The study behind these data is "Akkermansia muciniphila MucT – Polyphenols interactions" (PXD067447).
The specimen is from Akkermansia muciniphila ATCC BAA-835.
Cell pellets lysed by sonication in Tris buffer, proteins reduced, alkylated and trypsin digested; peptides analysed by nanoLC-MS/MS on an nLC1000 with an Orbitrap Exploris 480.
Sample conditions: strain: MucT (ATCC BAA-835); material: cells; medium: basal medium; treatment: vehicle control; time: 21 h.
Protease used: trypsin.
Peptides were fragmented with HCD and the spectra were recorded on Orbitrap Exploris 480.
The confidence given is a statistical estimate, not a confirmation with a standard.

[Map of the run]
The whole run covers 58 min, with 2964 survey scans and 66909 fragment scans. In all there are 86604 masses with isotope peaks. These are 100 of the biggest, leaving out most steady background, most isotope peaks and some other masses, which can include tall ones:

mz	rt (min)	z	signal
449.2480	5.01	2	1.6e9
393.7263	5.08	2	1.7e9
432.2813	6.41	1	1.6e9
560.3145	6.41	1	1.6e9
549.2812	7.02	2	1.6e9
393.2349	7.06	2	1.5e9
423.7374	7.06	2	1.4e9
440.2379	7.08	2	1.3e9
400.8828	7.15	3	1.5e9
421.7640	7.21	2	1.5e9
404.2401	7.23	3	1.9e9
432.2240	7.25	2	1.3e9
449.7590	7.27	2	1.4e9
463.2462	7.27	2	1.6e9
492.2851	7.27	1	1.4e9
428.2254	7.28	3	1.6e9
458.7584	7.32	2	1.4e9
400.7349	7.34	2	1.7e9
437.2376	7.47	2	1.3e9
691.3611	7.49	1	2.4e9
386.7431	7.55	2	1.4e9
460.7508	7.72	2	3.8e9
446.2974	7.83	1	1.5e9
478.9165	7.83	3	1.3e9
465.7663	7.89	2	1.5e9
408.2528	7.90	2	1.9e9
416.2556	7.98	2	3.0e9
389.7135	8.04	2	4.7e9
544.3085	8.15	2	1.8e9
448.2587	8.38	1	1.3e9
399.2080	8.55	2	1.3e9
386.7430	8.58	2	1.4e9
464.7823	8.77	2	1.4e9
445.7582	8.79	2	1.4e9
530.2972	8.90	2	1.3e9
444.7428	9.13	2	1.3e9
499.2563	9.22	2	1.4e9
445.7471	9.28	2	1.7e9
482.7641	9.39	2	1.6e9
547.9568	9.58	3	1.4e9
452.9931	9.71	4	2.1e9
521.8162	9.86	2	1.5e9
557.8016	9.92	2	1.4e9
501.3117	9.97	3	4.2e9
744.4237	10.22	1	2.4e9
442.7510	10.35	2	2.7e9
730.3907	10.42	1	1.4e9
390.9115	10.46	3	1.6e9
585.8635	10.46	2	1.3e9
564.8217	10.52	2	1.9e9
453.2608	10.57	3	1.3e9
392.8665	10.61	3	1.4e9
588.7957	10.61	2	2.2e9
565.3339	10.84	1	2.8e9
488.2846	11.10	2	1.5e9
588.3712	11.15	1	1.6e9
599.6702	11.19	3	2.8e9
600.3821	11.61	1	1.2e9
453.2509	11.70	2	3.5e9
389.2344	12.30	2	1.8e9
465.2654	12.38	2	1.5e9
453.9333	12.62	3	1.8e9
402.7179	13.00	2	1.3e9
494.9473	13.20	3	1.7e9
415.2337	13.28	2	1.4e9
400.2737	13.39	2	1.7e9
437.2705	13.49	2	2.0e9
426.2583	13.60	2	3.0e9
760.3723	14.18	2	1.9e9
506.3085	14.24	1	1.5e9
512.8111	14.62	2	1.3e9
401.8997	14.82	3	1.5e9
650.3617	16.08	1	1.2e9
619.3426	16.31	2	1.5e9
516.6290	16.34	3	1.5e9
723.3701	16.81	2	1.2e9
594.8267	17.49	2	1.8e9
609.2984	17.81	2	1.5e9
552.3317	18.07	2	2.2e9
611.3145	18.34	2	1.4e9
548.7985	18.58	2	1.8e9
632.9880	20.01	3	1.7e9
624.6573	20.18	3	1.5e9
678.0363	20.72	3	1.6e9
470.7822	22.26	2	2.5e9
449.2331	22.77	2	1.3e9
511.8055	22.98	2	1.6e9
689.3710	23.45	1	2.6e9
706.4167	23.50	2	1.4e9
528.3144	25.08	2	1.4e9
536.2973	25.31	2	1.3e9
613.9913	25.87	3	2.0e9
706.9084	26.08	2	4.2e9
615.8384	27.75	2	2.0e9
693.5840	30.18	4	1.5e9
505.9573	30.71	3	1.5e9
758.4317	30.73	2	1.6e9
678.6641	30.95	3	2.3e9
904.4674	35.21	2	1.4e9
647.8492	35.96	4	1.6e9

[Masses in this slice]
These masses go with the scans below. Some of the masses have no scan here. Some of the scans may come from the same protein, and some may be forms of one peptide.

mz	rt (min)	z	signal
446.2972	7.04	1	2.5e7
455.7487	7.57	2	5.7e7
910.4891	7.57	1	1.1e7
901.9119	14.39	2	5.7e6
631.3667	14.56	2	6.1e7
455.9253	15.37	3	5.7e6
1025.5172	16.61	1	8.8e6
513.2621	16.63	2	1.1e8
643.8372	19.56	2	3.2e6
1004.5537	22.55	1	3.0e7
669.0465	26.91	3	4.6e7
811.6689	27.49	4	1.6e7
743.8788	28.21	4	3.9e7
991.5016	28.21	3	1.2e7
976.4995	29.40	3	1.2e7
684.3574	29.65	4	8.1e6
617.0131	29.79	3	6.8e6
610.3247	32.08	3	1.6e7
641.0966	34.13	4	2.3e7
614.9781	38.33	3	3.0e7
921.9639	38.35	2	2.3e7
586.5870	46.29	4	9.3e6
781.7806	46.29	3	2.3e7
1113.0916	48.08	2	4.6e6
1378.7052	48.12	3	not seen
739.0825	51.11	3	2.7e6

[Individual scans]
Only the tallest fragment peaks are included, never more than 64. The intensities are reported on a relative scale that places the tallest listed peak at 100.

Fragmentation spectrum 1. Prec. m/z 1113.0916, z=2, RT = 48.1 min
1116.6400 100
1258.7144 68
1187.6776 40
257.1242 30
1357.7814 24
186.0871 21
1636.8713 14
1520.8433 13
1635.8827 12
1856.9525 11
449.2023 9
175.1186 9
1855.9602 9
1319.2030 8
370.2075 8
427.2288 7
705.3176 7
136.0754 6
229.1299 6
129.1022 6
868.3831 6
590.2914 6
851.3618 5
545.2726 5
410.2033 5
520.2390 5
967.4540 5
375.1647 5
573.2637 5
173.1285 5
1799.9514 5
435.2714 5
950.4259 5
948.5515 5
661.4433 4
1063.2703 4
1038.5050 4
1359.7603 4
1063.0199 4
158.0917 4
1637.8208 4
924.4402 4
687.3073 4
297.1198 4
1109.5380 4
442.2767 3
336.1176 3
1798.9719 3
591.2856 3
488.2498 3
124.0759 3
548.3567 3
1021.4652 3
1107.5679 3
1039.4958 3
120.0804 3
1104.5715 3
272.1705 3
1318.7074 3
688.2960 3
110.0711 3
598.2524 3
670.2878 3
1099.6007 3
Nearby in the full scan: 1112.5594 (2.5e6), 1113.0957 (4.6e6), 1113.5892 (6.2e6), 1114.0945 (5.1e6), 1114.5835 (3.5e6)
Putative IDs:
#1 NAALGYDYVAAPASAELLFLR [90%]
Protein: Citramalate synthase (Amuc_2039, B2UP78)
Assigned peaks: 175.1186 = y1 | 435.2714 = y3 | 548.3567 = y4 | 661.4433 = y5 | 948.5515 = y8 | 1116.6400 = y10 | 1187.6776 = y11 | 1258.7144 = y12 | 1357.7814 = y13 | 1520.8433 = y14 | 1635.8827 = y15 | 1855.9602 = y17 | 186.0871 = b2 | 257.1242 = b3 | 370.2075 = b4 | 427.2288 = b5 | 590.2914 = b6 | 705.3176 = b7 | 868.3831 = b8 | 967.4540 = b9 | 1109.5380 = b11 | 1099.6007 = y10-NH3 | 410.2033 = b5-NH3 | 573.2637 = b6-NH3 | 687.3073 = b7-H2O | 688.2960 = b7-NH3 | 851.3618 = b8-NH3 | 950.4259 = b9-NH3 | 1021.4652 = b10-NH3 | 158.0917 = a2 | 229.1299 = a3 | 1104.5715 = prec-NH3++ | 336.1176 = internal-GYD | 449.2023 = internal-LGYD | 120.0804 = Imm-F | 136.0754 = Imm-Y | 1856.9525 = y17 isotope

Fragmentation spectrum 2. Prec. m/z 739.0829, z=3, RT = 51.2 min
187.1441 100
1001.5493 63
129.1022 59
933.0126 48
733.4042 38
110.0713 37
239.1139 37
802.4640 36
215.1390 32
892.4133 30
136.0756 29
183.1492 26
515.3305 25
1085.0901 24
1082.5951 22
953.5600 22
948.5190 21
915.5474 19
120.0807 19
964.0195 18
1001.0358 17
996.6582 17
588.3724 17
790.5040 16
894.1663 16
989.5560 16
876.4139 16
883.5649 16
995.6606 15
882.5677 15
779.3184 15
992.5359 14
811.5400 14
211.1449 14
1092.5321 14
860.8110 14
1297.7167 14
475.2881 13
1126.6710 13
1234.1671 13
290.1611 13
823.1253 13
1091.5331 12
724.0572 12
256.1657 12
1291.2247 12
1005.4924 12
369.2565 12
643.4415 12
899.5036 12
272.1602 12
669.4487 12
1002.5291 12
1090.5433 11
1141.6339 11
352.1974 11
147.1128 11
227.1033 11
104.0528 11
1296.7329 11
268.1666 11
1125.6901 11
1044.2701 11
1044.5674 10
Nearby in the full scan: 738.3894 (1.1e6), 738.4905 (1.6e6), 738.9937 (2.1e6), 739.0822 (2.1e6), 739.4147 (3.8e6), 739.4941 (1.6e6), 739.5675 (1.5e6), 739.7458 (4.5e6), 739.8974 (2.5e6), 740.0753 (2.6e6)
Putative IDs:
#1 TLGFELEKGDPLLDVLSAAVK [90%]
Protein: Citramalate synthase (Amuc_2039, B2UP78)
Assigned peaks: 147.1128 = y1 | 475.2881 = y5 | 588.3724 = y6 | 802.4640 = y8 | 915.5474 = y9 | 1125.6901 = y11 | 215.1390 = b2 | 272.1602 = b3 | 1090.5433 = b10 | 129.1022 = y1-H2O | 964.0195 = y18-NH3++ | 992.5359 = y19-NH3++ | 187.1441 = a2 | 733.4042 = prec-NH3+++ | 120.0807 = Imm-F
Probable co-eluting peptide: HTLPEGLATTLEYFKGILGR [z=3] - 239.1139 = b2 | 352.1974 = b3 | 515.3305 = y5 | 953.5600 = y8 | 1082.5951 = y9 | 1296.7329 = y11

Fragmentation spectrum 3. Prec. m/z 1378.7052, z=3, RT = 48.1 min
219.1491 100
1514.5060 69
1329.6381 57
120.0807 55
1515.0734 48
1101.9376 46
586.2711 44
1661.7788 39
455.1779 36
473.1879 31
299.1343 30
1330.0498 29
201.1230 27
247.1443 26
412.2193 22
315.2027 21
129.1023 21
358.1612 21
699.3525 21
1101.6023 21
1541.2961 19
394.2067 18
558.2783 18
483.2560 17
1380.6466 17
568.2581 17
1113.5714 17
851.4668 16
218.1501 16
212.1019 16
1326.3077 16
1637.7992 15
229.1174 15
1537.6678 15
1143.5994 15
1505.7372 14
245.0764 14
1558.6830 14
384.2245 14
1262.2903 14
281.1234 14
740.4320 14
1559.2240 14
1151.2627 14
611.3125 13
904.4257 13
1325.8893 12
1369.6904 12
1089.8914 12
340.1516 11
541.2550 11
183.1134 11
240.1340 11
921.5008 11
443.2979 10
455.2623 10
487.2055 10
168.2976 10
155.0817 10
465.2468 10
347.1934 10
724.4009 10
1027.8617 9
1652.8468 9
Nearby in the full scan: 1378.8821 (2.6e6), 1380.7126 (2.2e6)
Putative IDs: not identified

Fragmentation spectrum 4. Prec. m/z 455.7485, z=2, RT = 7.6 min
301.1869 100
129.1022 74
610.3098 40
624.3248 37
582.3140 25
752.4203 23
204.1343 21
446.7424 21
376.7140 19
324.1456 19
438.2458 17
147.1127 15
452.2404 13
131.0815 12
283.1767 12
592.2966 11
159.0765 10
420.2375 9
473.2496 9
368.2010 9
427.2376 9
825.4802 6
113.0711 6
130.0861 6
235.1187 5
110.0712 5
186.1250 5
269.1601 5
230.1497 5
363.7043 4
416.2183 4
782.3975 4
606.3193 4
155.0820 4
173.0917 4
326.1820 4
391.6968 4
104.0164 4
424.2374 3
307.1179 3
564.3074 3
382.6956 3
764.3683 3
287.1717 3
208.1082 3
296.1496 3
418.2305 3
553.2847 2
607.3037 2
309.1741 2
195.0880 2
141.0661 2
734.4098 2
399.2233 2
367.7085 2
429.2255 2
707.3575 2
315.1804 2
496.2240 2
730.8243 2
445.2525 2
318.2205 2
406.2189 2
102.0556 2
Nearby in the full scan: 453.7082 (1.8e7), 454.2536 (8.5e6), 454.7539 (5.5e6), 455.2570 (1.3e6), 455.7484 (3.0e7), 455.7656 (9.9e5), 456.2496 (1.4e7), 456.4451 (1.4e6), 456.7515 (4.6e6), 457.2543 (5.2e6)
Putative IDs:
#1 GTKWHPGK [99%]
Protein: Large ribosomal subunit protein bL27 (rpmA, B2UNV3)
Assigned peaks: 147.1127 = y1 | 204.1343 = y2 | 301.1869 = y3 | 438.2458 = y4 | 624.3248 = y5 | 752.4203 = y6 | 376.7140 = y6++ | 427.2376 = y7++ | 159.0765 = b2 | 287.1717 = b3 | 473.2496 = b4 | 610.3098 = b5 | 707.3575 = b6 | 382.6956 = b7++ | 129.1022 = y1-H2O | 130.0861 = y1-NH3 | 186.1250 = y2-H2O | 283.1767 = y3-H2O | 420.2375 = y4-H2O | 607.3037 = y5-NH3 | 368.2010 = y6-NH3++ | 418.2305 = y7-H2O++ | 141.0661 = b2-H2O | 269.1601 = b3-H2O | 592.2966 = b5-H2O | 131.0815 = a2 | 445.2525 = a4 | 582.3140 = a5 | 446.7424 = prec-H2O++ | 155.0820 = internal-PG | 230.1497 = internal-TK | 235.1187 = internal-HP | 296.1496 = internal-WH-CO | 315.1804 = internal-KW | 324.1456 = internal-WH | 452.2404 = internal-KWH | 553.2847 = internal-TKWH | 110.0712 = Imm-H

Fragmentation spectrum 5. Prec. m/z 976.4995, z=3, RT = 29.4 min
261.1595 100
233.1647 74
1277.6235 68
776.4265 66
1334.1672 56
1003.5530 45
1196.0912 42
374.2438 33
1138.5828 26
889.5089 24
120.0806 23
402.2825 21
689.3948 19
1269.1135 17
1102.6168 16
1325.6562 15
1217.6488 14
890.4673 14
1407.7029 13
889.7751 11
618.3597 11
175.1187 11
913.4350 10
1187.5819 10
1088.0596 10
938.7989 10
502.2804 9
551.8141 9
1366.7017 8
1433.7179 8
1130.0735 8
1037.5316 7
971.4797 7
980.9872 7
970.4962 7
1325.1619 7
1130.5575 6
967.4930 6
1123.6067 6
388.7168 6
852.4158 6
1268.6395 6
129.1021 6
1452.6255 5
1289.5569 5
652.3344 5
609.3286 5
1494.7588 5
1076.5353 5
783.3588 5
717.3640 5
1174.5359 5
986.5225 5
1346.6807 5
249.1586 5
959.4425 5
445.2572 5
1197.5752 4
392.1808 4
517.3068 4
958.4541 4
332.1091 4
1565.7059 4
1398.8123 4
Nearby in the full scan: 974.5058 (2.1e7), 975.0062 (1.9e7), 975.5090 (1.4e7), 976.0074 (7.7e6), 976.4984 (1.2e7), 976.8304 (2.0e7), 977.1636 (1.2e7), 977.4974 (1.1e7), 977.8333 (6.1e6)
Putative IDs:
#1 IFLYDTTLRDGAQSEDVNLSATDKVR [99%]
Protein: Citramalate synthase (Amuc_2039, B2UP78)
Assigned peaks: 175.1187 = y1 | 402.2825 = y3 | 517.3068 = y4 | 618.3597 = y5 | 689.3948 = y6 | 776.4265 = y7 | 388.7168 = y7++ | 889.5089 = y8 | 445.2572 = y8++ | 1003.5530 = y9 | 502.2804 = y9++ | 1102.6168 = y10 | 551.8141 = y10++ | 1217.6488 = y11 | 609.3286 = y11++ | 1346.6807 = y12 | 1433.7179 = y13 | 717.3640 = y13++ | 980.9872 = y18++ | 1037.5316 = y19++ | 1088.0596 = y20++ | 1138.5828 = y21++ | 1196.0912 = y22++ | 1277.6235 = y23++ | 1334.1672 = y24++ | 889.7751 = y24+++ | 1407.7029 = y25++ | 938.7989 = y25+++ | 261.1595 = b2 | 374.2438 = b3 | 652.3344 = b5 | 1123.6067 = b9 | 1366.7017 = b12 | 1494.7588 = b13 | 913.4350 = b16++ | 1076.5353 = b19++ | 986.5225 = y9-NH3 | 1130.0735 = y21-NH3++ | 1187.5819 = y22-NH3++ | 1269.1135 = y23-NH3++ | 1325.1619 = y24-H2O++ | 1325.6562 = y24-NH3++ | 1197.5752 = b22-NH3++ | 233.1647 = a2 | 970.4962 = prec-H2O+++ | 332.1091 = internal-SED | 392.1808 = internal-LYD | 120.0806 = Imm-F

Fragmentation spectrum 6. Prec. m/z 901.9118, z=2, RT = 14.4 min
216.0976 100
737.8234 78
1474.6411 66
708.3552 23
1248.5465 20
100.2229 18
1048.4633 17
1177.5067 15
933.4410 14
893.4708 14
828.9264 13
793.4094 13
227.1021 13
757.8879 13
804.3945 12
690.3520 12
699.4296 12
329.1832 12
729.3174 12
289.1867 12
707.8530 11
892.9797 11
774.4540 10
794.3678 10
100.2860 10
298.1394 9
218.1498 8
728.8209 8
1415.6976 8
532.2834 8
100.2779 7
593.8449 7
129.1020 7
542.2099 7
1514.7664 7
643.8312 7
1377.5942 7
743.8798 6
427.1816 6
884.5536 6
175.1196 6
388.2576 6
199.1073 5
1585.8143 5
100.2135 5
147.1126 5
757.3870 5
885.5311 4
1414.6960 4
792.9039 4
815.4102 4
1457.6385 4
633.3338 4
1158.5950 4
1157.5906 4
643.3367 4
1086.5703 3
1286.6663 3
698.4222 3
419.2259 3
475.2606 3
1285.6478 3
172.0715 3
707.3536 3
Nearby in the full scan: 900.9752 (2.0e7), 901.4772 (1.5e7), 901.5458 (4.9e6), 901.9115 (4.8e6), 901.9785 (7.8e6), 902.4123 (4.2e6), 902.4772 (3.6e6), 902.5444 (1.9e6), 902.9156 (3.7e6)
Putative IDs:
#1 TNIPEAEDENGTGSNVR [99%]
Protein: Citramalate synthase (Amuc_2039, B2UP78)
Assigned peaks: 175.1196 = y1 | 475.2606 = y4 | 532.2834 = y5 | 633.3338 = y6 | 690.3520 = y7 | 804.3945 = y8 | 933.4410 = y9 | 1048.4633 = y10 | 1177.5067 = y11 | 1248.5465 = y12 | 1377.5942 = y13 | 1474.6411 = y14 | 737.8234 = y14++ | 794.3678 = y15++ | 216.0976 = b2 | 329.1832 = b3 | 728.8209 = y14-H2O++ | 729.3174 = y14-NH3++ | 172.0715 = internal-NG | 199.1073 = internal-PE-CO | 227.1021 = internal-PE | 298.1394 = internal-PEA | 427.1816 = internal-PEAE | 542.2099 = internal-PEAED

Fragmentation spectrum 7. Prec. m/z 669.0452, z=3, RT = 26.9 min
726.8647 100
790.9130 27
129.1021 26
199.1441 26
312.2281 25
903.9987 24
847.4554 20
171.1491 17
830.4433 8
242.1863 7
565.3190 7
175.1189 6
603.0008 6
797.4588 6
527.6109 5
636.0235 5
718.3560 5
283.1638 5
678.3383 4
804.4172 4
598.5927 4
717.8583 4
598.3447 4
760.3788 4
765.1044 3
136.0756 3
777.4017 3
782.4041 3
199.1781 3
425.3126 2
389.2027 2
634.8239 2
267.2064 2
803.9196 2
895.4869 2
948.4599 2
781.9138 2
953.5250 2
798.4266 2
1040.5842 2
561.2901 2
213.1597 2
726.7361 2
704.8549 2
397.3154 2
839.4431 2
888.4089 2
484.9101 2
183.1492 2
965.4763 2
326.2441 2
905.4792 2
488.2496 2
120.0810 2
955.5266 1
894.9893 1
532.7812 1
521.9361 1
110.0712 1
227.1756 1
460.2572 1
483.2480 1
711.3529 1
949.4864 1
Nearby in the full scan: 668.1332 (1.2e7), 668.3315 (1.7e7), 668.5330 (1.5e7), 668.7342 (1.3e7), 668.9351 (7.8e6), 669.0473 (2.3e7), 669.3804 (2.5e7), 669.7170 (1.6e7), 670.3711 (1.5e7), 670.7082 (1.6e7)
Putative IDs:
#1 VVLLKPSFGVSTPDAYRR [99%]
Protein: 4-diphosphocytidyl-2-C-methyl-D-erythritol kinase (ispE, B2URD5)
Assigned peaks: 175.1189 = y1 | 565.3190 = y4 | 283.1638 = y4++ | 777.4017 = y6 | 389.2027 = y6++ | 965.4763 = y8 | 483.2480 = y8++ | 532.7812 = y9++ | 561.2901 = y10++ | 634.8239 = y11++ | 678.3383 = y12++ | 726.8647 = y13++ | 790.9130 = y14++ | 847.4554 = y15++ | 903.9987 = y16++ | 603.0008 = y16+++ | 953.5250 = y17++ | 636.0235 = y17+++ | 199.1441 = b2 | 312.2281 = b3 | 425.3126 = b4 | 760.3788 = y6-NH3 | 948.4599 = y8-NH3 | 717.8583 = y13-H2O++ | 718.3560 = y13-NH3++ | 781.9138 = y14-H2O++ | 782.4041 = y14-NH3++ | 894.9893 = y16-H2O++ | 895.4869 = y16-NH3++ | 171.1491 = a2 | 397.3154 = a4 | 213.1597 = internal-VL | 227.1756 = internal-LL | 242.1863 = internal-LK | 326.2441 = internal-VLL | 460.2572 = internal-KPSF | 488.2496 = internal-PSFGV | 120.0810 = Imm-F | 136.0756 = Imm-Y

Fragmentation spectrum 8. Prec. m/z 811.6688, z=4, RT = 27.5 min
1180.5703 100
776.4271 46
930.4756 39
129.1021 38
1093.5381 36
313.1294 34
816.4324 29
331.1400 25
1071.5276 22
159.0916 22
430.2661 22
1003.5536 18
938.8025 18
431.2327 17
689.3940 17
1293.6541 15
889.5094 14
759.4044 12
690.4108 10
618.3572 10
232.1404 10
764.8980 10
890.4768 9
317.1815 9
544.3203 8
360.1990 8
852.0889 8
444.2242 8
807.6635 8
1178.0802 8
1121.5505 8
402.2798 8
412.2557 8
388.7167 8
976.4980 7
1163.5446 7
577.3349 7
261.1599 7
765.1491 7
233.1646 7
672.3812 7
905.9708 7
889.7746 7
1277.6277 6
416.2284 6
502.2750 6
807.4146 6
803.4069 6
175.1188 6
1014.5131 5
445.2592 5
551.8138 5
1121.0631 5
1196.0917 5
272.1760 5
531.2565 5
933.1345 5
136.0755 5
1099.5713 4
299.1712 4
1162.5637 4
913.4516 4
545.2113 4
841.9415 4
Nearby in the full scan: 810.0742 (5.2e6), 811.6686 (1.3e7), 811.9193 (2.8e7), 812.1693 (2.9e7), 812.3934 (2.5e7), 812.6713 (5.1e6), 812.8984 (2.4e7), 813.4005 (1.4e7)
Against scan 5, the neutral mass is about 316.17 Da heavier. Recurring here: scan 5's y8++, y9, y9++, y10++, y22++, y23++, y24+++ and y25+++. Shifted by that mass, divided by the ion's charge: that scan's b2 to 577.3349 (b5 here), b16++ to 1071.5276 (b19++ here).
Putative IDs:
#1 STKIFLYDTTLRDGAQSEDVNLSATDKVR [99%]
Protein: Citramalate synthase (Amuc_2039, B2UP78)
Assigned peaks: 175.1188 = y1 | 402.2798 = y3 | 618.3572 = y5 | 689.3940 = y6 | 776.4271 = y7 | 388.7167 = y7++ | 889.5094 = y8 | 445.2592 = y8++ | 1003.5536 = y9 | 502.2750 = y9++ | 551.8138 = y10++ | 1196.0917 = y22++ | 1277.6277 = y23++ | 852.0889 = y23+++ | 889.7746 = y24+++ | 938.8025 = y25+++ | 976.4980 = y26+++ | 317.1815 = b3 | 430.2661 = b4 | 577.3349 = b5 | 841.9415 = b15++ | 905.9708 = b16++ | 1071.5276 = b19++ | 1121.0631 = b20++ | 1178.0802 = b21++ | 759.4044 = y7-NH3 | 299.1712 = b3-H2O | 412.2557 = b4-H2O | 807.4146 = prec-NH3++++ | 233.1646 = internal-IF-CO | 261.1599 = internal-IF | 136.0755 = Imm-Y | 807.6635 = prec-NH3++++ isotope
Probable co-eluting peptide: GSWISYNGSQIAQGR [z=2] - 232.1404 = y2 | 331.1400 = b3 | 360.1990 = y3 | 431.2327 = y4 | 444.2242 = b4 | 531.2565 = b5 | 544.3203 = y5 | 672.3812 = y6 | 816.4324 = y8 | 930.4756 = y9 | 1093.5381 = y10 | 1180.5703 = y11 | 1293.6541 = y12

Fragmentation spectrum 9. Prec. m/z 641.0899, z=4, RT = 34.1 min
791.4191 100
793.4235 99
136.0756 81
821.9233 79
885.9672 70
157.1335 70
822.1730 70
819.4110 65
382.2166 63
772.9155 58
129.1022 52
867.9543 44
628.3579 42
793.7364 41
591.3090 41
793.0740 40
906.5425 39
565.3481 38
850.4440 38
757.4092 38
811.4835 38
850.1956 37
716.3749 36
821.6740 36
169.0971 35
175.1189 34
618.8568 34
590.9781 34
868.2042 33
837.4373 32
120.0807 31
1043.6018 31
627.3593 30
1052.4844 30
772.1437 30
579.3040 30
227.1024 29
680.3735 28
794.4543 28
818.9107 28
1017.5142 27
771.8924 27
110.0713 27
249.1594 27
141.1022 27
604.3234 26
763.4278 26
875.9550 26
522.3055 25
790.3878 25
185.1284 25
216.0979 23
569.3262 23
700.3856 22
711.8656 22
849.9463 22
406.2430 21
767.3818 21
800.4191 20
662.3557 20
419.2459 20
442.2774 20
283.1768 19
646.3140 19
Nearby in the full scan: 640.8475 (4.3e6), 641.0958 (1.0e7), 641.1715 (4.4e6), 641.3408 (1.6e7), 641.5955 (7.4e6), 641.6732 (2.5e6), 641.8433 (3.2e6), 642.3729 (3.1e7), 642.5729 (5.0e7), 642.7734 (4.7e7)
Putative IDs:
#1 ALTRWYPELEQMHLIDYKVR [99%]
Protein: Citramalate synthase (Amuc_2039, B2UP78)
Assigned peaks: 175.1189 = y1 | 565.3481 = y4 | 283.1768 = y4++ | 680.3735 = y5 | 906.5425 = y7 | 1043.6018 = y8 | 522.3055 = y8++ | 716.3749 = y11++ | 772.9155 = y12++ | 837.4373 = y13++ | 885.9672 = y14++ | 590.9781 = y14+++ | 793.0740 = y18+++ | 185.1284 = b2 | 442.2774 = b4 | 628.3579 = b5 | 791.4191 = b6 | 1017.5142 = b8 | 662.3557 = y5-H2O | 157.1335 = a2 | 763.4278 = a6 | 227.1024 = internal-PE | 110.0713 = Imm-H | 136.0756 = Imm-Y | 591.3090 = y14+++ isotope
Probable co-eluting peptide: KRNLDLALSQIQKDFGENAIMR [z=4] - 419.2459 = y3 | 604.3234 = y5 | 627.3593 = b5 | 790.3878 = y7 | 811.4835 = b7 | 1052.4844 = y9

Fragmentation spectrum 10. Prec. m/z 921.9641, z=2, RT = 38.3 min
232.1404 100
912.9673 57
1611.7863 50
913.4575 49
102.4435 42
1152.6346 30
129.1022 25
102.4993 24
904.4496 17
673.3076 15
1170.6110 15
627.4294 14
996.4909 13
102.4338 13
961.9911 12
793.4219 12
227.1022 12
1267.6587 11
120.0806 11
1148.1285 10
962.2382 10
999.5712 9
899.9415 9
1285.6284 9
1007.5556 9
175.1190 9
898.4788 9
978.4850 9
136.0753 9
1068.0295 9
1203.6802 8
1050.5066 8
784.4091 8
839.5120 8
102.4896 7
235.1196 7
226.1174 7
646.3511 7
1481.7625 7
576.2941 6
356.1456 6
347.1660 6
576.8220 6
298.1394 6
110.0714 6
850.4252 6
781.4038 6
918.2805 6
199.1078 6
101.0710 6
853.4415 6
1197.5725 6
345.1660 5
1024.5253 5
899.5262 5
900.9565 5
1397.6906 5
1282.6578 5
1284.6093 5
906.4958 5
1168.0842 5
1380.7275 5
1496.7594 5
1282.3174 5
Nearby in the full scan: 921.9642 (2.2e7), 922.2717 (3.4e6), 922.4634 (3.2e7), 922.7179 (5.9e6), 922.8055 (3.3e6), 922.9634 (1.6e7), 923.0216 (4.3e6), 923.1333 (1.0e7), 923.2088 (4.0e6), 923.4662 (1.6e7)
Putative IDs:
#1 GVGMGRDYTIFSLVDGR [99%]
Protein: Large ribosomal subunit protein bL27 (rpmA, B2UNV3)
Assigned peaks: 175.1190 = y1 | 232.1404 = y2 | 347.1660 = y3 | 646.3511 = y6 | 793.4219 = y7 | 906.4958 = y8 | 1007.5556 = y9 | 1170.6110 = y10 | 1285.6284 = y11 | 673.3076 = b7 | 1050.5066 = b10 | 1197.5725 = b11 | 1284.6093 = b12 | 1397.6906 = b13 | 1496.7594 = b14 | 1611.7863 = b15 | 129.1022 = a2 | 912.9673 = prec-H2O++ | 913.4575 = prec-NH3++ | 120.0806 = Imm-F | 136.0753 = Imm-Y
Probable co-eluting peptide: LGMHLAGTSQPEESISYFDEILDPSEPDPVRKK [z=4] - 627.4294 = y5 | 781.4038 = b8 | 839.5120 = y7 | 996.4909 = b10 | 1152.6346 = y10 | 1267.6587 = y11

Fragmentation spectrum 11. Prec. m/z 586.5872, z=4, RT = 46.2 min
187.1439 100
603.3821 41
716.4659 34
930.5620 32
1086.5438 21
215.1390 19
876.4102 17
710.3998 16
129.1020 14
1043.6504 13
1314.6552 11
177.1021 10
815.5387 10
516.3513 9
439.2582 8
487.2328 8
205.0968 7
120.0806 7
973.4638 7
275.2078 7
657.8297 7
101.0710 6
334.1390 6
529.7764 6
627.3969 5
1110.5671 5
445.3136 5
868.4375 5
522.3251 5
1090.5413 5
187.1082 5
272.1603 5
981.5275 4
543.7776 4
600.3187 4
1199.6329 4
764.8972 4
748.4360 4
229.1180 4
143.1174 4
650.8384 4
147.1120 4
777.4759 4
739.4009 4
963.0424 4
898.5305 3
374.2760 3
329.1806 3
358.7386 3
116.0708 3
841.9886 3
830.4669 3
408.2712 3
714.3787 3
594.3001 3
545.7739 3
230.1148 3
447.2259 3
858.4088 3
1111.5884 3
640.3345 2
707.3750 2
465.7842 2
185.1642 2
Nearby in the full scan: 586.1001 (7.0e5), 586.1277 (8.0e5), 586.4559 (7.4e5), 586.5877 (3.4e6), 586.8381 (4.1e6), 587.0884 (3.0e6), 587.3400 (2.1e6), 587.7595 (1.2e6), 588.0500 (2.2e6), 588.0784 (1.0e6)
Compared with scan 2, the neutral mass is about 128.09 Da heavier. Shared peaks include scan 2's b2, b3, b10 and y1. Shifted by that mass: scan 2's y5 to 603.3821 (y6 here), y6 to 716.4659 (y7 here), y8 to 930.5620 (y9 here), y9 to 1043.6504 (y10 here).
Putative IDs:
#1 TLGFELEKGDPLLDVLSAAVKK [99%]
Protein: Citramalate synthase (Amuc_2039, B2UP78)
Assigned peaks: 147.1120 = y1 | 275.2078 = y2 | 374.2760 = y3 | 445.3136 = y4 | 516.3513 = y5 | 603.3821 = y6 | 716.4659 = y7 | 358.7386 = y7++ | 815.5387 = y8 | 408.2712 = y8++ | 930.5620 = y9 | 465.7842 = y9++ | 1043.6504 = y10 | 522.3251 = y10++ | 627.3969 = y12++ | 841.9886 = y16++ | 898.5305 = y17++ | 963.0424 = y18++ | 710.3998 = y20+++ | 215.1390 = b2 | 272.1603 = b3 | 1090.5413 = b10 | 545.7739 = b10++ | 594.3001 = b11++ | 650.8384 = b12++ | 764.8972 = b14++ | 129.1020 = y1-H2O | 187.1439 = a2 | 177.1021 = internal-GF-CO | 205.0968 = internal-GF | 229.1180 = internal-LD | 230.1148 = internal-SAA | 329.1806 = internal-SAAV | 334.1390 = internal-GFE | 439.2582 = internal-DPLL | 447.2259 = internal-LGFE | 120.0806 = Imm-F

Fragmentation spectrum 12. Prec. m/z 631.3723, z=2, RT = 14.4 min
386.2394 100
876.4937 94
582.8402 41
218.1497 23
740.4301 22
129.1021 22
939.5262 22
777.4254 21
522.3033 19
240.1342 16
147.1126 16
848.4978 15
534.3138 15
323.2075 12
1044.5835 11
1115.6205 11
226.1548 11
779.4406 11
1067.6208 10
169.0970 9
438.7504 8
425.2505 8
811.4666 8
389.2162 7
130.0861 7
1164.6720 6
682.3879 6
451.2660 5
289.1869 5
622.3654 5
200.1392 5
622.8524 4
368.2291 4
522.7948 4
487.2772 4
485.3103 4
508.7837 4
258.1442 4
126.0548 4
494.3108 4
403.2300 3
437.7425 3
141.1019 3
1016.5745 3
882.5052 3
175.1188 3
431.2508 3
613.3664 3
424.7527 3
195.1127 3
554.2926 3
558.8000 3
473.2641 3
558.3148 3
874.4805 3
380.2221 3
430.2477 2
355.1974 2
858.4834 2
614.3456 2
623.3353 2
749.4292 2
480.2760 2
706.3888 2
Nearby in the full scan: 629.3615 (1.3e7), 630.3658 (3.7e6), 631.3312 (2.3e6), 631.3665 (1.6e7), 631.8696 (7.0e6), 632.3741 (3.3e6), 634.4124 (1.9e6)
Putative IDs: not identified

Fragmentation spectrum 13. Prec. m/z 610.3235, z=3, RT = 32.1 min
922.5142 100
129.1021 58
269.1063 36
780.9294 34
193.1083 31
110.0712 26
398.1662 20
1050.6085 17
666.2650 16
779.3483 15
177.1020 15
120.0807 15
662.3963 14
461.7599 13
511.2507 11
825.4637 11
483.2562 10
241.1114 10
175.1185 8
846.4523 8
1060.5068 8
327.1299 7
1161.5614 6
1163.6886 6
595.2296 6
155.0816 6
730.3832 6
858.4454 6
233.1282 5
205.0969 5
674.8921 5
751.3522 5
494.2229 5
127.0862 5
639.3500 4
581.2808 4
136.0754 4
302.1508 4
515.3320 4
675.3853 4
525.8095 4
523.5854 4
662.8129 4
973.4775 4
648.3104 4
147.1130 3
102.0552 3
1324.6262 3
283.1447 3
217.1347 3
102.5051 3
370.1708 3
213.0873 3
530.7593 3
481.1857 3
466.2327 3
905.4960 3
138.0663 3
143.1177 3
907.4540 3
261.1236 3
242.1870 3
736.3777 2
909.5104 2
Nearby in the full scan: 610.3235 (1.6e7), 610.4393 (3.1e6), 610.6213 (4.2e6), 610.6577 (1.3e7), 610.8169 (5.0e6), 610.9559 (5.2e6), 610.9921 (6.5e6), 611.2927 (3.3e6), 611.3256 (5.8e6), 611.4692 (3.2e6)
Putative IDs:
#1 HMPDNALKPYFNILR [99%]
Protein: Citramalate synthase (Amuc_2039, B2UP78)
Assigned peaks: 175.1185 = y1 | 515.3320 = y4 | 662.3963 = y5 | 825.4637 = y6 | 922.5142 = y7 | 461.7599 = y7++ | 1050.6085 = y8 | 525.8095 = y8++ | 1163.6886 = y9 | 674.8921 = y11++ | 780.9294 = y13++ | 846.4523 = y14++ | 269.1063 = b2 | 481.1857 = b4 | 595.2296 = b5 | 666.2650 = b6 | 779.3483 = b7 | 907.4540 = b8 | 905.4960 = y7-NH3 | 241.1114 = a2 | 751.3522 = a7 | 213.0873 = internal-PD | 233.1282 = internal-PY-CO | 242.1870 = internal-LK | 261.1236 = internal-PY | 327.1299 = internal-PDN | 398.1662 = internal-PDNA | 511.2507 = internal-PDNAL | 639.3500 = internal-PDNALK | 110.0712 = Imm-H | 120.0807 = Imm-F | 136.0754 = Imm-Y
Probable co-eluting peptide: GFGPFYTSDGAGEHFLK [z=3] - 147.1130 = y1 | 205.0969 = b2 | 730.3832 = y6 | 858.4454 = y8 | 973.4775 = y9 | 1060.5068 = y10

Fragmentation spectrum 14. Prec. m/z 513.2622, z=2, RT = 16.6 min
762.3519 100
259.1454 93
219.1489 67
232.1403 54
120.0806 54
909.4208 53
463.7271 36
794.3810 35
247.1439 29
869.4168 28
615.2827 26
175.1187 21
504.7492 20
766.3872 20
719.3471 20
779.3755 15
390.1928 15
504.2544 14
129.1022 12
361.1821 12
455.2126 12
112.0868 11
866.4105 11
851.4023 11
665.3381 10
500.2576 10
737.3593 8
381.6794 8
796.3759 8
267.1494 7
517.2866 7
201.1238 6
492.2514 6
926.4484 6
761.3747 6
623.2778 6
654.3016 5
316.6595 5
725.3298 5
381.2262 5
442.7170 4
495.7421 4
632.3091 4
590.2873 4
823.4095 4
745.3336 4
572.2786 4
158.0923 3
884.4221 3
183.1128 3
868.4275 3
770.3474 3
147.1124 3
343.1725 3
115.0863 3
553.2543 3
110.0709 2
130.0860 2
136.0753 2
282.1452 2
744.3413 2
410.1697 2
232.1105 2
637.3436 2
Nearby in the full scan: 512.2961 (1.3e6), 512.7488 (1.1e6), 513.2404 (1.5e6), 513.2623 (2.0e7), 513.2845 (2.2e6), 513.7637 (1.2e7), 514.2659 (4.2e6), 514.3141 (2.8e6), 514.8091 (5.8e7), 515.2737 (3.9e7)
Putative IDs:
#1 VFFDREGR [99%]
Protein: Large ribosomal subunit protein bL27 (rpmA, B2UNV3)
Assigned peaks: 175.1187 = y1 | 232.1403 = y2 | 361.1821 = y3 | 517.2866 = y4 | 259.1454 = y4++ | 632.3091 = y5 | 316.6595 = y5++ | 779.3755 = y6 | 390.1928 = y6++ | 926.4484 = y7 | 463.7271 = y7++ | 247.1439 = b2 | 665.3381 = b5 | 794.3810 = b6 | 851.4023 = b7 | 158.0923 = y1-NH3 | 343.1725 = y3-H2O | 500.2576 = y4-NH3 | 615.2827 = y5-NH3 | 761.3747 = y6-H2O | 762.3519 = y6-NH3 | 381.6794 = y6-NH3++ | 909.4208 = y7-NH3 | 455.2126 = y7-NH3++ | 219.1489 = a2 | 637.3436 = a5 | 766.3872 = a6 | 823.4095 = a7 | 504.2544 = prec-H2O++ | 504.7492 = prec-NH3++ | 410.1697 = internal-FFD | 112.0868 = Imm-R-NH3 | 120.0806 = Imm-F

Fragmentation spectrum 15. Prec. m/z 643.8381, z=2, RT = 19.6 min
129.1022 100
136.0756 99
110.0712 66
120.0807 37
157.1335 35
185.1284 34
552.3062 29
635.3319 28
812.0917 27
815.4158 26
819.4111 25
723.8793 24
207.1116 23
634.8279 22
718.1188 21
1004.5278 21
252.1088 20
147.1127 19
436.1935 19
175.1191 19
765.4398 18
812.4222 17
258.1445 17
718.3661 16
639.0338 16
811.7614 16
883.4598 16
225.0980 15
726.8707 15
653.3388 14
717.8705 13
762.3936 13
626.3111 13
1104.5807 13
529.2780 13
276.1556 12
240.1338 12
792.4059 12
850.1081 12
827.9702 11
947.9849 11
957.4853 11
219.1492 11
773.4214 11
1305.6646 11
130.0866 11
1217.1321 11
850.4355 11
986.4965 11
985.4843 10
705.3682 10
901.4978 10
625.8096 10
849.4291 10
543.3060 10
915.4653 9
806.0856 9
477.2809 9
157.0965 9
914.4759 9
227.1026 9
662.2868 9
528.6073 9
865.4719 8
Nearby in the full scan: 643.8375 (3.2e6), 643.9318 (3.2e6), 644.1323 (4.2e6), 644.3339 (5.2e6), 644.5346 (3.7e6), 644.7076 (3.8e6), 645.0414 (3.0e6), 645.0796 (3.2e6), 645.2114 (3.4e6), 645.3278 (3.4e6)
Putative IDs:
#1 QPFVGNAAFAHK [90%]
Protein: Citramalate synthase (Amuc_2039, B2UP78)
Assigned peaks: 147.1127 = y1 | 815.4158 = y8 | 914.4759 = y9 | 529.2780 = b5 | 129.1022 = y1-H2O | 130.0866 = y1-NH3 | 985.4843 = b10-H2O | 634.8279 = prec-H2O++ | 635.3319 = prec-NH3++ | 110.0712 = Imm-H | 120.0807 = Imm-F | 986.4965 = b10-H2O isotope

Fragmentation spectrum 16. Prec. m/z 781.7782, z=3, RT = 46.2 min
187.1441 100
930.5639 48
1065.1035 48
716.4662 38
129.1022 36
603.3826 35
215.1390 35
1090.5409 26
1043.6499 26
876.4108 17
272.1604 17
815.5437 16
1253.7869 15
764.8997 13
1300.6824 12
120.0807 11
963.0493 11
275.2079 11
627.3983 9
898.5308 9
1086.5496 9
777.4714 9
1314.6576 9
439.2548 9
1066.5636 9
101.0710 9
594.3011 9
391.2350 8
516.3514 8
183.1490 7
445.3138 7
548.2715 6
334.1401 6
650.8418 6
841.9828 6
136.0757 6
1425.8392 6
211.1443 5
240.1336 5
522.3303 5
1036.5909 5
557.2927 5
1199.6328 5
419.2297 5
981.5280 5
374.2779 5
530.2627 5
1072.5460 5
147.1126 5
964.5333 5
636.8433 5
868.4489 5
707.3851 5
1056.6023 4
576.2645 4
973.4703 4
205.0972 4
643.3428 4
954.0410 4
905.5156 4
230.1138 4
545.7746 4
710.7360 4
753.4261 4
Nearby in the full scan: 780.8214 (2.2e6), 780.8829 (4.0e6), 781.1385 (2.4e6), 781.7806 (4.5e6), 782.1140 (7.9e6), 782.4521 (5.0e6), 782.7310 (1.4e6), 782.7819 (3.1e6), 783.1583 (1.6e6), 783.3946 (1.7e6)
Same neutral mass as scan 11, at another charge and at about the same time. Shared peaks include scan 11's y8, y9, y10, y10++, y12++, y16++, y17++ and y18++.
Putative IDs:
#1 TLGFELEKGDPLLDVLSAAVKK [99%]
Protein: Citramalate synthase (Amuc_2039, B2UP78)
Assigned peaks: 147.1126 = y1 | 275.2079 = y2 | 374.2779 = y3 | 445.3138 = y4 | 516.3514 = y5 | 603.3826 = y6 | 716.4662 = y7 | 815.5437 = y8 | 930.5639 = y9 | 1043.6499 = y10 | 522.3303 = y10++ | 1253.7869 = y12 | 627.3983 = y12++ | 1425.8392 = y14 | 777.4714 = y15++ | 841.9828 = y16++ | 898.5308 = y17++ | 963.0493 = y18++ | 1036.5909 = y19++ | 1065.1035 = y20++ | 215.1390 = b2 | 272.1604 = b3 | 419.2297 = b4 | 548.2715 = b5 | 1090.5409 = b10 | 545.7746 = b10++ | 594.3011 = b11++ | 1300.6824 = b12 | 650.8418 = b12++ | 707.3851 = b13++ | 764.8997 = b14++ | 129.1022 = y1-H2O | 954.0410 = y18-H2O++ | 530.2627 = b5-H2O | 643.3428 = b6-H2O | 187.1441 = a2 | 391.2350 = a4 | 183.1490 = internal-PL-CO | 205.0972 = internal-GF | 211.1443 = internal-PL | 230.1138 = internal-SAA | 334.1401 = internal-GFE | 439.2548 = internal-DPLL | 120.0807 = Imm-F

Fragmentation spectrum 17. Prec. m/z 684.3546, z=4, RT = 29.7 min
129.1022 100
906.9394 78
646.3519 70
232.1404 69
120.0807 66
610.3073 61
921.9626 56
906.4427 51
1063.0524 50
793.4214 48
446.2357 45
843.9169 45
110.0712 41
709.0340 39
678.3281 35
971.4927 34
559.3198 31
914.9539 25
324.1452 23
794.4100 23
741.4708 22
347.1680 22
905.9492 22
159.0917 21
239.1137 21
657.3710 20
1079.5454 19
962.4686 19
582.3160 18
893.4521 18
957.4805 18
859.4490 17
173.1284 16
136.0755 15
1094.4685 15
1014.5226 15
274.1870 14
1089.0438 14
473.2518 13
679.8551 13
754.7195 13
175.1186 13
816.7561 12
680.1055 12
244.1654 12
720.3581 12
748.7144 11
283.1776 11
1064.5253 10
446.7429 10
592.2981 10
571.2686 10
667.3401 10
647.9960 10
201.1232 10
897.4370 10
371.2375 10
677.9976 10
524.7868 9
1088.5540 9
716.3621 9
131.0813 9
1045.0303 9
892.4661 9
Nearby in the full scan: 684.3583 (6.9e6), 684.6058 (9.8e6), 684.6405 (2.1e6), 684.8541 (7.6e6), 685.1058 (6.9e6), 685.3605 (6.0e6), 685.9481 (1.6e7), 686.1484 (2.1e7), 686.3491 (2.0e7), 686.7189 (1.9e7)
Against scan 10, the neutral mass is about 891.48 Da heavier. Recurring here: that scan's y1, y2, y3, y6 and y7.
Putative IDs:
#1 GTKWHPGKGVGMGRDYTIFSLVDGR [99%]
Protein: Large ribosomal subunit protein bL27 (rpmA, B2UNV3)
Assigned peaks: 175.1186 = y1 | 232.1404 = y2 | 347.1680 = y3 | 446.2357 = y4 | 559.3198 = y5 | 646.3519 = y6 | 793.4214 = y7 | 843.9169 = y15++ | 893.4521 = y16++ | 921.9626 = y17++ | 1014.5226 = y19++ | 1063.0524 = y20++ | 709.0340 = y20+++ | 754.7195 = y21+++ | 859.4490 = y23+++ | 473.2518 = b4 | 610.3073 = b5 | 446.7429 = b8++ | 524.7868 = b10++ | 914.9539 = b17++ | 971.4927 = b18++ | 647.9960 = b18+++ | 1045.0303 = b19++ | 592.2981 = b5-H2O | 905.9492 = b17-H2O++ | 906.4427 = b17-NH3++ | 1079.5454 = b20-H2O++ | 131.0813 = a2 | 582.3160 = a5 | 679.8551 = prec-H2O++++ | 173.1284 = internal-SL-CO | 201.1232 = internal-SL | 283.1776 = internal-PGK | 324.1452 = internal-WH | 110.0712 = Imm-H | 120.0807 = Imm-F | 136.0755 = Imm-Y | 159.0917 = Imm-W | 680.1055 = prec-H2O++++ isotope | 906.9394 = b17-NH3++ isotope

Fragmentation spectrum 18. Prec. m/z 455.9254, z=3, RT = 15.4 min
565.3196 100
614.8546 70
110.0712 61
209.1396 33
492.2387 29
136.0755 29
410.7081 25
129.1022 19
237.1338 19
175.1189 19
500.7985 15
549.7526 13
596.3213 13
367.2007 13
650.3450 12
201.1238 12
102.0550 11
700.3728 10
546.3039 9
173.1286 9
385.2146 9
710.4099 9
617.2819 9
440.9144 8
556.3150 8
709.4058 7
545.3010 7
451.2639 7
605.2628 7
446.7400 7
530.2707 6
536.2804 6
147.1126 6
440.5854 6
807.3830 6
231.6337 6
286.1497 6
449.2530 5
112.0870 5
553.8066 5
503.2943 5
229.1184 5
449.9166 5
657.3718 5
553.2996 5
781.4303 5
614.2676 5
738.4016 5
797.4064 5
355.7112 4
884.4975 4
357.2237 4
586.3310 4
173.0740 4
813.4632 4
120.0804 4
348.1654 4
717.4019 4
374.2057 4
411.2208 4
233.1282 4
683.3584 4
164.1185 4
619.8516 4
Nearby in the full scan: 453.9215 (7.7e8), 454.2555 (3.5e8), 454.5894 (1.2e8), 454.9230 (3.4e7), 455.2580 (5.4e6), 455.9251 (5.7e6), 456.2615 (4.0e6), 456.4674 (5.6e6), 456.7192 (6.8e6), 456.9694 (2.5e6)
Putative IDs:
#1 HVEVALGISRER [99%]
Protein: Citramalate synthase (Amuc_2039, B2UP78)
Assigned peaks: 175.1189 = y1 | 717.4019 = y6 | 451.2639 = y8++ | 500.7985 = y9++ | 565.3196 = y10++ | 614.8546 = y11++ | 237.1338 = b2 | 233.1282 = b4++ | 536.2804 = b5 | 596.3213 = b11++ | 286.1497 = y2-H2O | 530.2707 = y4-NH3 | 700.3728 = y6-NH3 | 813.4632 = y7-NH3 | 884.4975 = y8-NH3 | 556.3150 = y10-H2O++ | 348.1654 = b3-H2O | 209.1396 = a2 | 449.9166 = prec-H2O+++ | 173.1286 = internal-IS-CO | 201.1238 = internal-IS | 229.1184 = internal-VE | 357.2237 = internal-ISR | 102.0550 = Imm-E | 110.0712 = Imm-H | 112.0870 = Imm-R-NH3

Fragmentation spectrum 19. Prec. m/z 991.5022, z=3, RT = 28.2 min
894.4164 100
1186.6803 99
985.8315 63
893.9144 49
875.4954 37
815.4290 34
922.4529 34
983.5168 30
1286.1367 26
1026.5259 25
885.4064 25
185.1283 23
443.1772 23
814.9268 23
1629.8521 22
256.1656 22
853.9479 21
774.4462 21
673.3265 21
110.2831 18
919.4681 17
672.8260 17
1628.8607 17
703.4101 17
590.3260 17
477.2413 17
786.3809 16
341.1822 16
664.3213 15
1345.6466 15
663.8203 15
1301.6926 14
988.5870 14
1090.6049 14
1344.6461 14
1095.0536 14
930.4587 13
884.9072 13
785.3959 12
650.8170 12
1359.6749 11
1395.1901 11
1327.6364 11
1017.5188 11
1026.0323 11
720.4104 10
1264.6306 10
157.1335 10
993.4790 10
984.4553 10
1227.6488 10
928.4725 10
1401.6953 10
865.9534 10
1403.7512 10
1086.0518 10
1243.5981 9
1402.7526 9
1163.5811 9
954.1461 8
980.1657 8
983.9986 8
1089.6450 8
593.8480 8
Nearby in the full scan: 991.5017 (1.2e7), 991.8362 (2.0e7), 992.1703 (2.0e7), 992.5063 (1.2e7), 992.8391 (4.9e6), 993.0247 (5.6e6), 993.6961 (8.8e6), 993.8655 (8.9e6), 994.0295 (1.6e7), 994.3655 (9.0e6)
Putative IDs:
#1 LAAFGSTHHPSHTPETDPTLTALISSGAR [99%]
Protein: Citramalate synthase (Amuc_2039, B2UP78)
Assigned peaks: 477.2413 = y5 | 590.3260 = y6 | 703.4101 = y7 | 774.4462 = y8 | 875.4954 = y9 | 988.5870 = y10 | 1186.6803 = y12 | 593.8480 = y12++ | 1402.7526 = y14 | 1628.8607 = y16 | 814.9268 = y16++ | 1026.0323 = y20++ | 185.1283 = b2 | 256.1656 = b3 | 785.3959 = b8 | 922.4529 = b9 | 1243.5981 = b12 | 1344.6461 = b13 | 672.8260 = b13++ | 893.9144 = b17++ | 1017.5188 = y20-NH3++ | 1086.0518 = y21-NH3++ | 663.8203 = b13-H2O++ | 884.9072 = b17-H2O++ | 157.1335 = a2 | 985.8315 = prec-NH3+++ | 443.1772 = internal-PETD | 664.3213 = b13-H2O++ isotope | 673.3265 = b13++ isotope | 815.4290 = y16++ isotope | 885.4064 = b17-H2O++ isotope | 894.4164 = b17++ isotope | 1026.5259 = y20++ isotope | 1345.6466 = b13 isotope | 1403.7512 = y14 isotope | 1629.8521 = y16 isotope

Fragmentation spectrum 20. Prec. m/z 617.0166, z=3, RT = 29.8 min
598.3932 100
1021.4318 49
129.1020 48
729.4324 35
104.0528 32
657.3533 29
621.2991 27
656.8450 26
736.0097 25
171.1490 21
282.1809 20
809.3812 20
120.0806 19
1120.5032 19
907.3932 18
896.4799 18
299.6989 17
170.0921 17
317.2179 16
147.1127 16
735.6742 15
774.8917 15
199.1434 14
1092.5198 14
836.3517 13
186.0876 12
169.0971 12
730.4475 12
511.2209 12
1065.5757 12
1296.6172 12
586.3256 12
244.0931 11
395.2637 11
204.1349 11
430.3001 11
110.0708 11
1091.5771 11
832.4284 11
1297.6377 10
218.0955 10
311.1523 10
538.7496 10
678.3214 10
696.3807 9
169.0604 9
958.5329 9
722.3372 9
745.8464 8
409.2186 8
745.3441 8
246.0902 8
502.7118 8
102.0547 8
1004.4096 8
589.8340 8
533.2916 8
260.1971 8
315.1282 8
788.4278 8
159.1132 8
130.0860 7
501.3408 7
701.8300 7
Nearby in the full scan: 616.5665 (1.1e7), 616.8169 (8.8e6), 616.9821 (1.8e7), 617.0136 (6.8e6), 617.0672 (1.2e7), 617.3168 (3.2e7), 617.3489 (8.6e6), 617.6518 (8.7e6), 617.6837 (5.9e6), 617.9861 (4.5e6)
Against scan 7, this peptide measures about 156.09 Da lighter. Shared peaks include that scan's b2. Shifted by that mass, divided by the ion's charge: that scan's y6++ to 311.1523 (y5++ here), y8 to 809.3812 (y7 here).
Putative IDs:
#1 VVLLKPSFGVSTPDAYR [90%]
Protein: 4-diphosphocytidyl-2-C-methyl-D-erythritol kinase (ispE, B2URD5)
Assigned peaks: 409.2186 = y3 | 621.2991 = y5 | 311.1523 = y5++ | 809.3812 = y7 | 1296.6172 = y12 | 199.1434 = b2 | 317.2179 = b6-NH3++ | 171.1490 = a2 | 120.0806 = Imm-F
Probable co-eluting peptide: ANSFRDSENVMPALLGK [z=3] - 147.1127 = y1 | 186.0876 = b2 | 204.1349 = y2 | 430.3001 = y4 | 501.3408 = y5 | 598.3932 = y6 | 729.4324 = y7 | 907.3932 = b8 | 1021.4318 = b9 | 1120.5032 = b10

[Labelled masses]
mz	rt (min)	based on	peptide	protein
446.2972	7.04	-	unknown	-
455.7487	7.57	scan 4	GTKWHPGK	rpmA
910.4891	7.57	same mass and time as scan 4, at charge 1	GTKWHPGK	rpmA
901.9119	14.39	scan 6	TNIPEAEDENGTGSNVR	Citramalate synthase (B2UP78)
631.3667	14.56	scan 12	unknown	-
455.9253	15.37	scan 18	HVEVALGISRER	Citramalate synthase (B2UP78)
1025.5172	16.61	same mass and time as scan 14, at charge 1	VFFDREGR	rpmA
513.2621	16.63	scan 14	VFFDREGR	rpmA
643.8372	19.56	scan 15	QPFVGNAAFAHK	Citramalate synthase (B2UP78)
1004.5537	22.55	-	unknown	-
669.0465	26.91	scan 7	VVLLKPSFGVSTPDAYRR	ispE
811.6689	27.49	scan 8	STKIFLYDTTLRDGAQSEDVNLSATDKVR	Citramalate synthase (B2UP78)
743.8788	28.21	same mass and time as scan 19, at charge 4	LAAFGSTHHPSHTPETDPTLTALISSGAR	Citramalate synthase (B2UP78)
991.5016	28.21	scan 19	LAAFGSTHHPSHTPETDPTLTALISSGAR	Citramalate synthase (B2UP78)
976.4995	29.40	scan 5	IFLYDTTLRDGAQSEDVNLSATDKVR	Citramalate synthase (B2UP78)
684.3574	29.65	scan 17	GTKWHPGKGVGMGRDYTIFSLVDGR	rpmA
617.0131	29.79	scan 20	VVLLKPSFGVSTPDAYR	ispE
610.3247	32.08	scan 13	HMPDNALKPYFNILR	Citramalate synthase (B2UP78)
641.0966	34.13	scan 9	ALTRWYPELEQMHLIDYKVR	Citramalate synthase (B2UP78)
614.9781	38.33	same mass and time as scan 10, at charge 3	GVGMGRDYTIFSLVDGR	rpmA
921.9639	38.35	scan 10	GVGMGRDYTIFSLVDGR	rpmA
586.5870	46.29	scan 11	TLGFELEKGDPLLDVLSAAVKK	Citramalate synthase (B2UP78)
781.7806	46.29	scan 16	TLGFELEKGDPLLDVLSAAVKK	Citramalate synthase (B2UP78)
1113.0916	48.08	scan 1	NAALGYDYVAAPASAELLFLR	Citramalate synthase (B2UP78)
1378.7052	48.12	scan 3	unknown	-
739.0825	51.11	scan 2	TLGFELEKGDPLLDVLSAAVK	Citramalate synthase (B2UP78)

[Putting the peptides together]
- Scans 1, 2, 5, 6, 8, 9, 11, 13, 15, 16, 18 and 19: 11 peptides of Citramalate synthase (Amuc_2039, B2UP78). These scans cover residues 2-30, 71-99, 111-122, 290-301, 347-404, 453-472 and 479-495 of its 544 residues.
- Scans 4, 10, 14 and 17: 4 peptides of Large ribosomal subunit protein bL27 (rpmA, B2UNV3). These scans cover residues 42-74 of its 87 residues.
- Scans 7 and 20: 2 peptides of 4-diphosphocytidyl-2-C-methyl-D-erythritol kinase (ispE, B2URD5). These scans cover residues 165-182 of its 282 residues.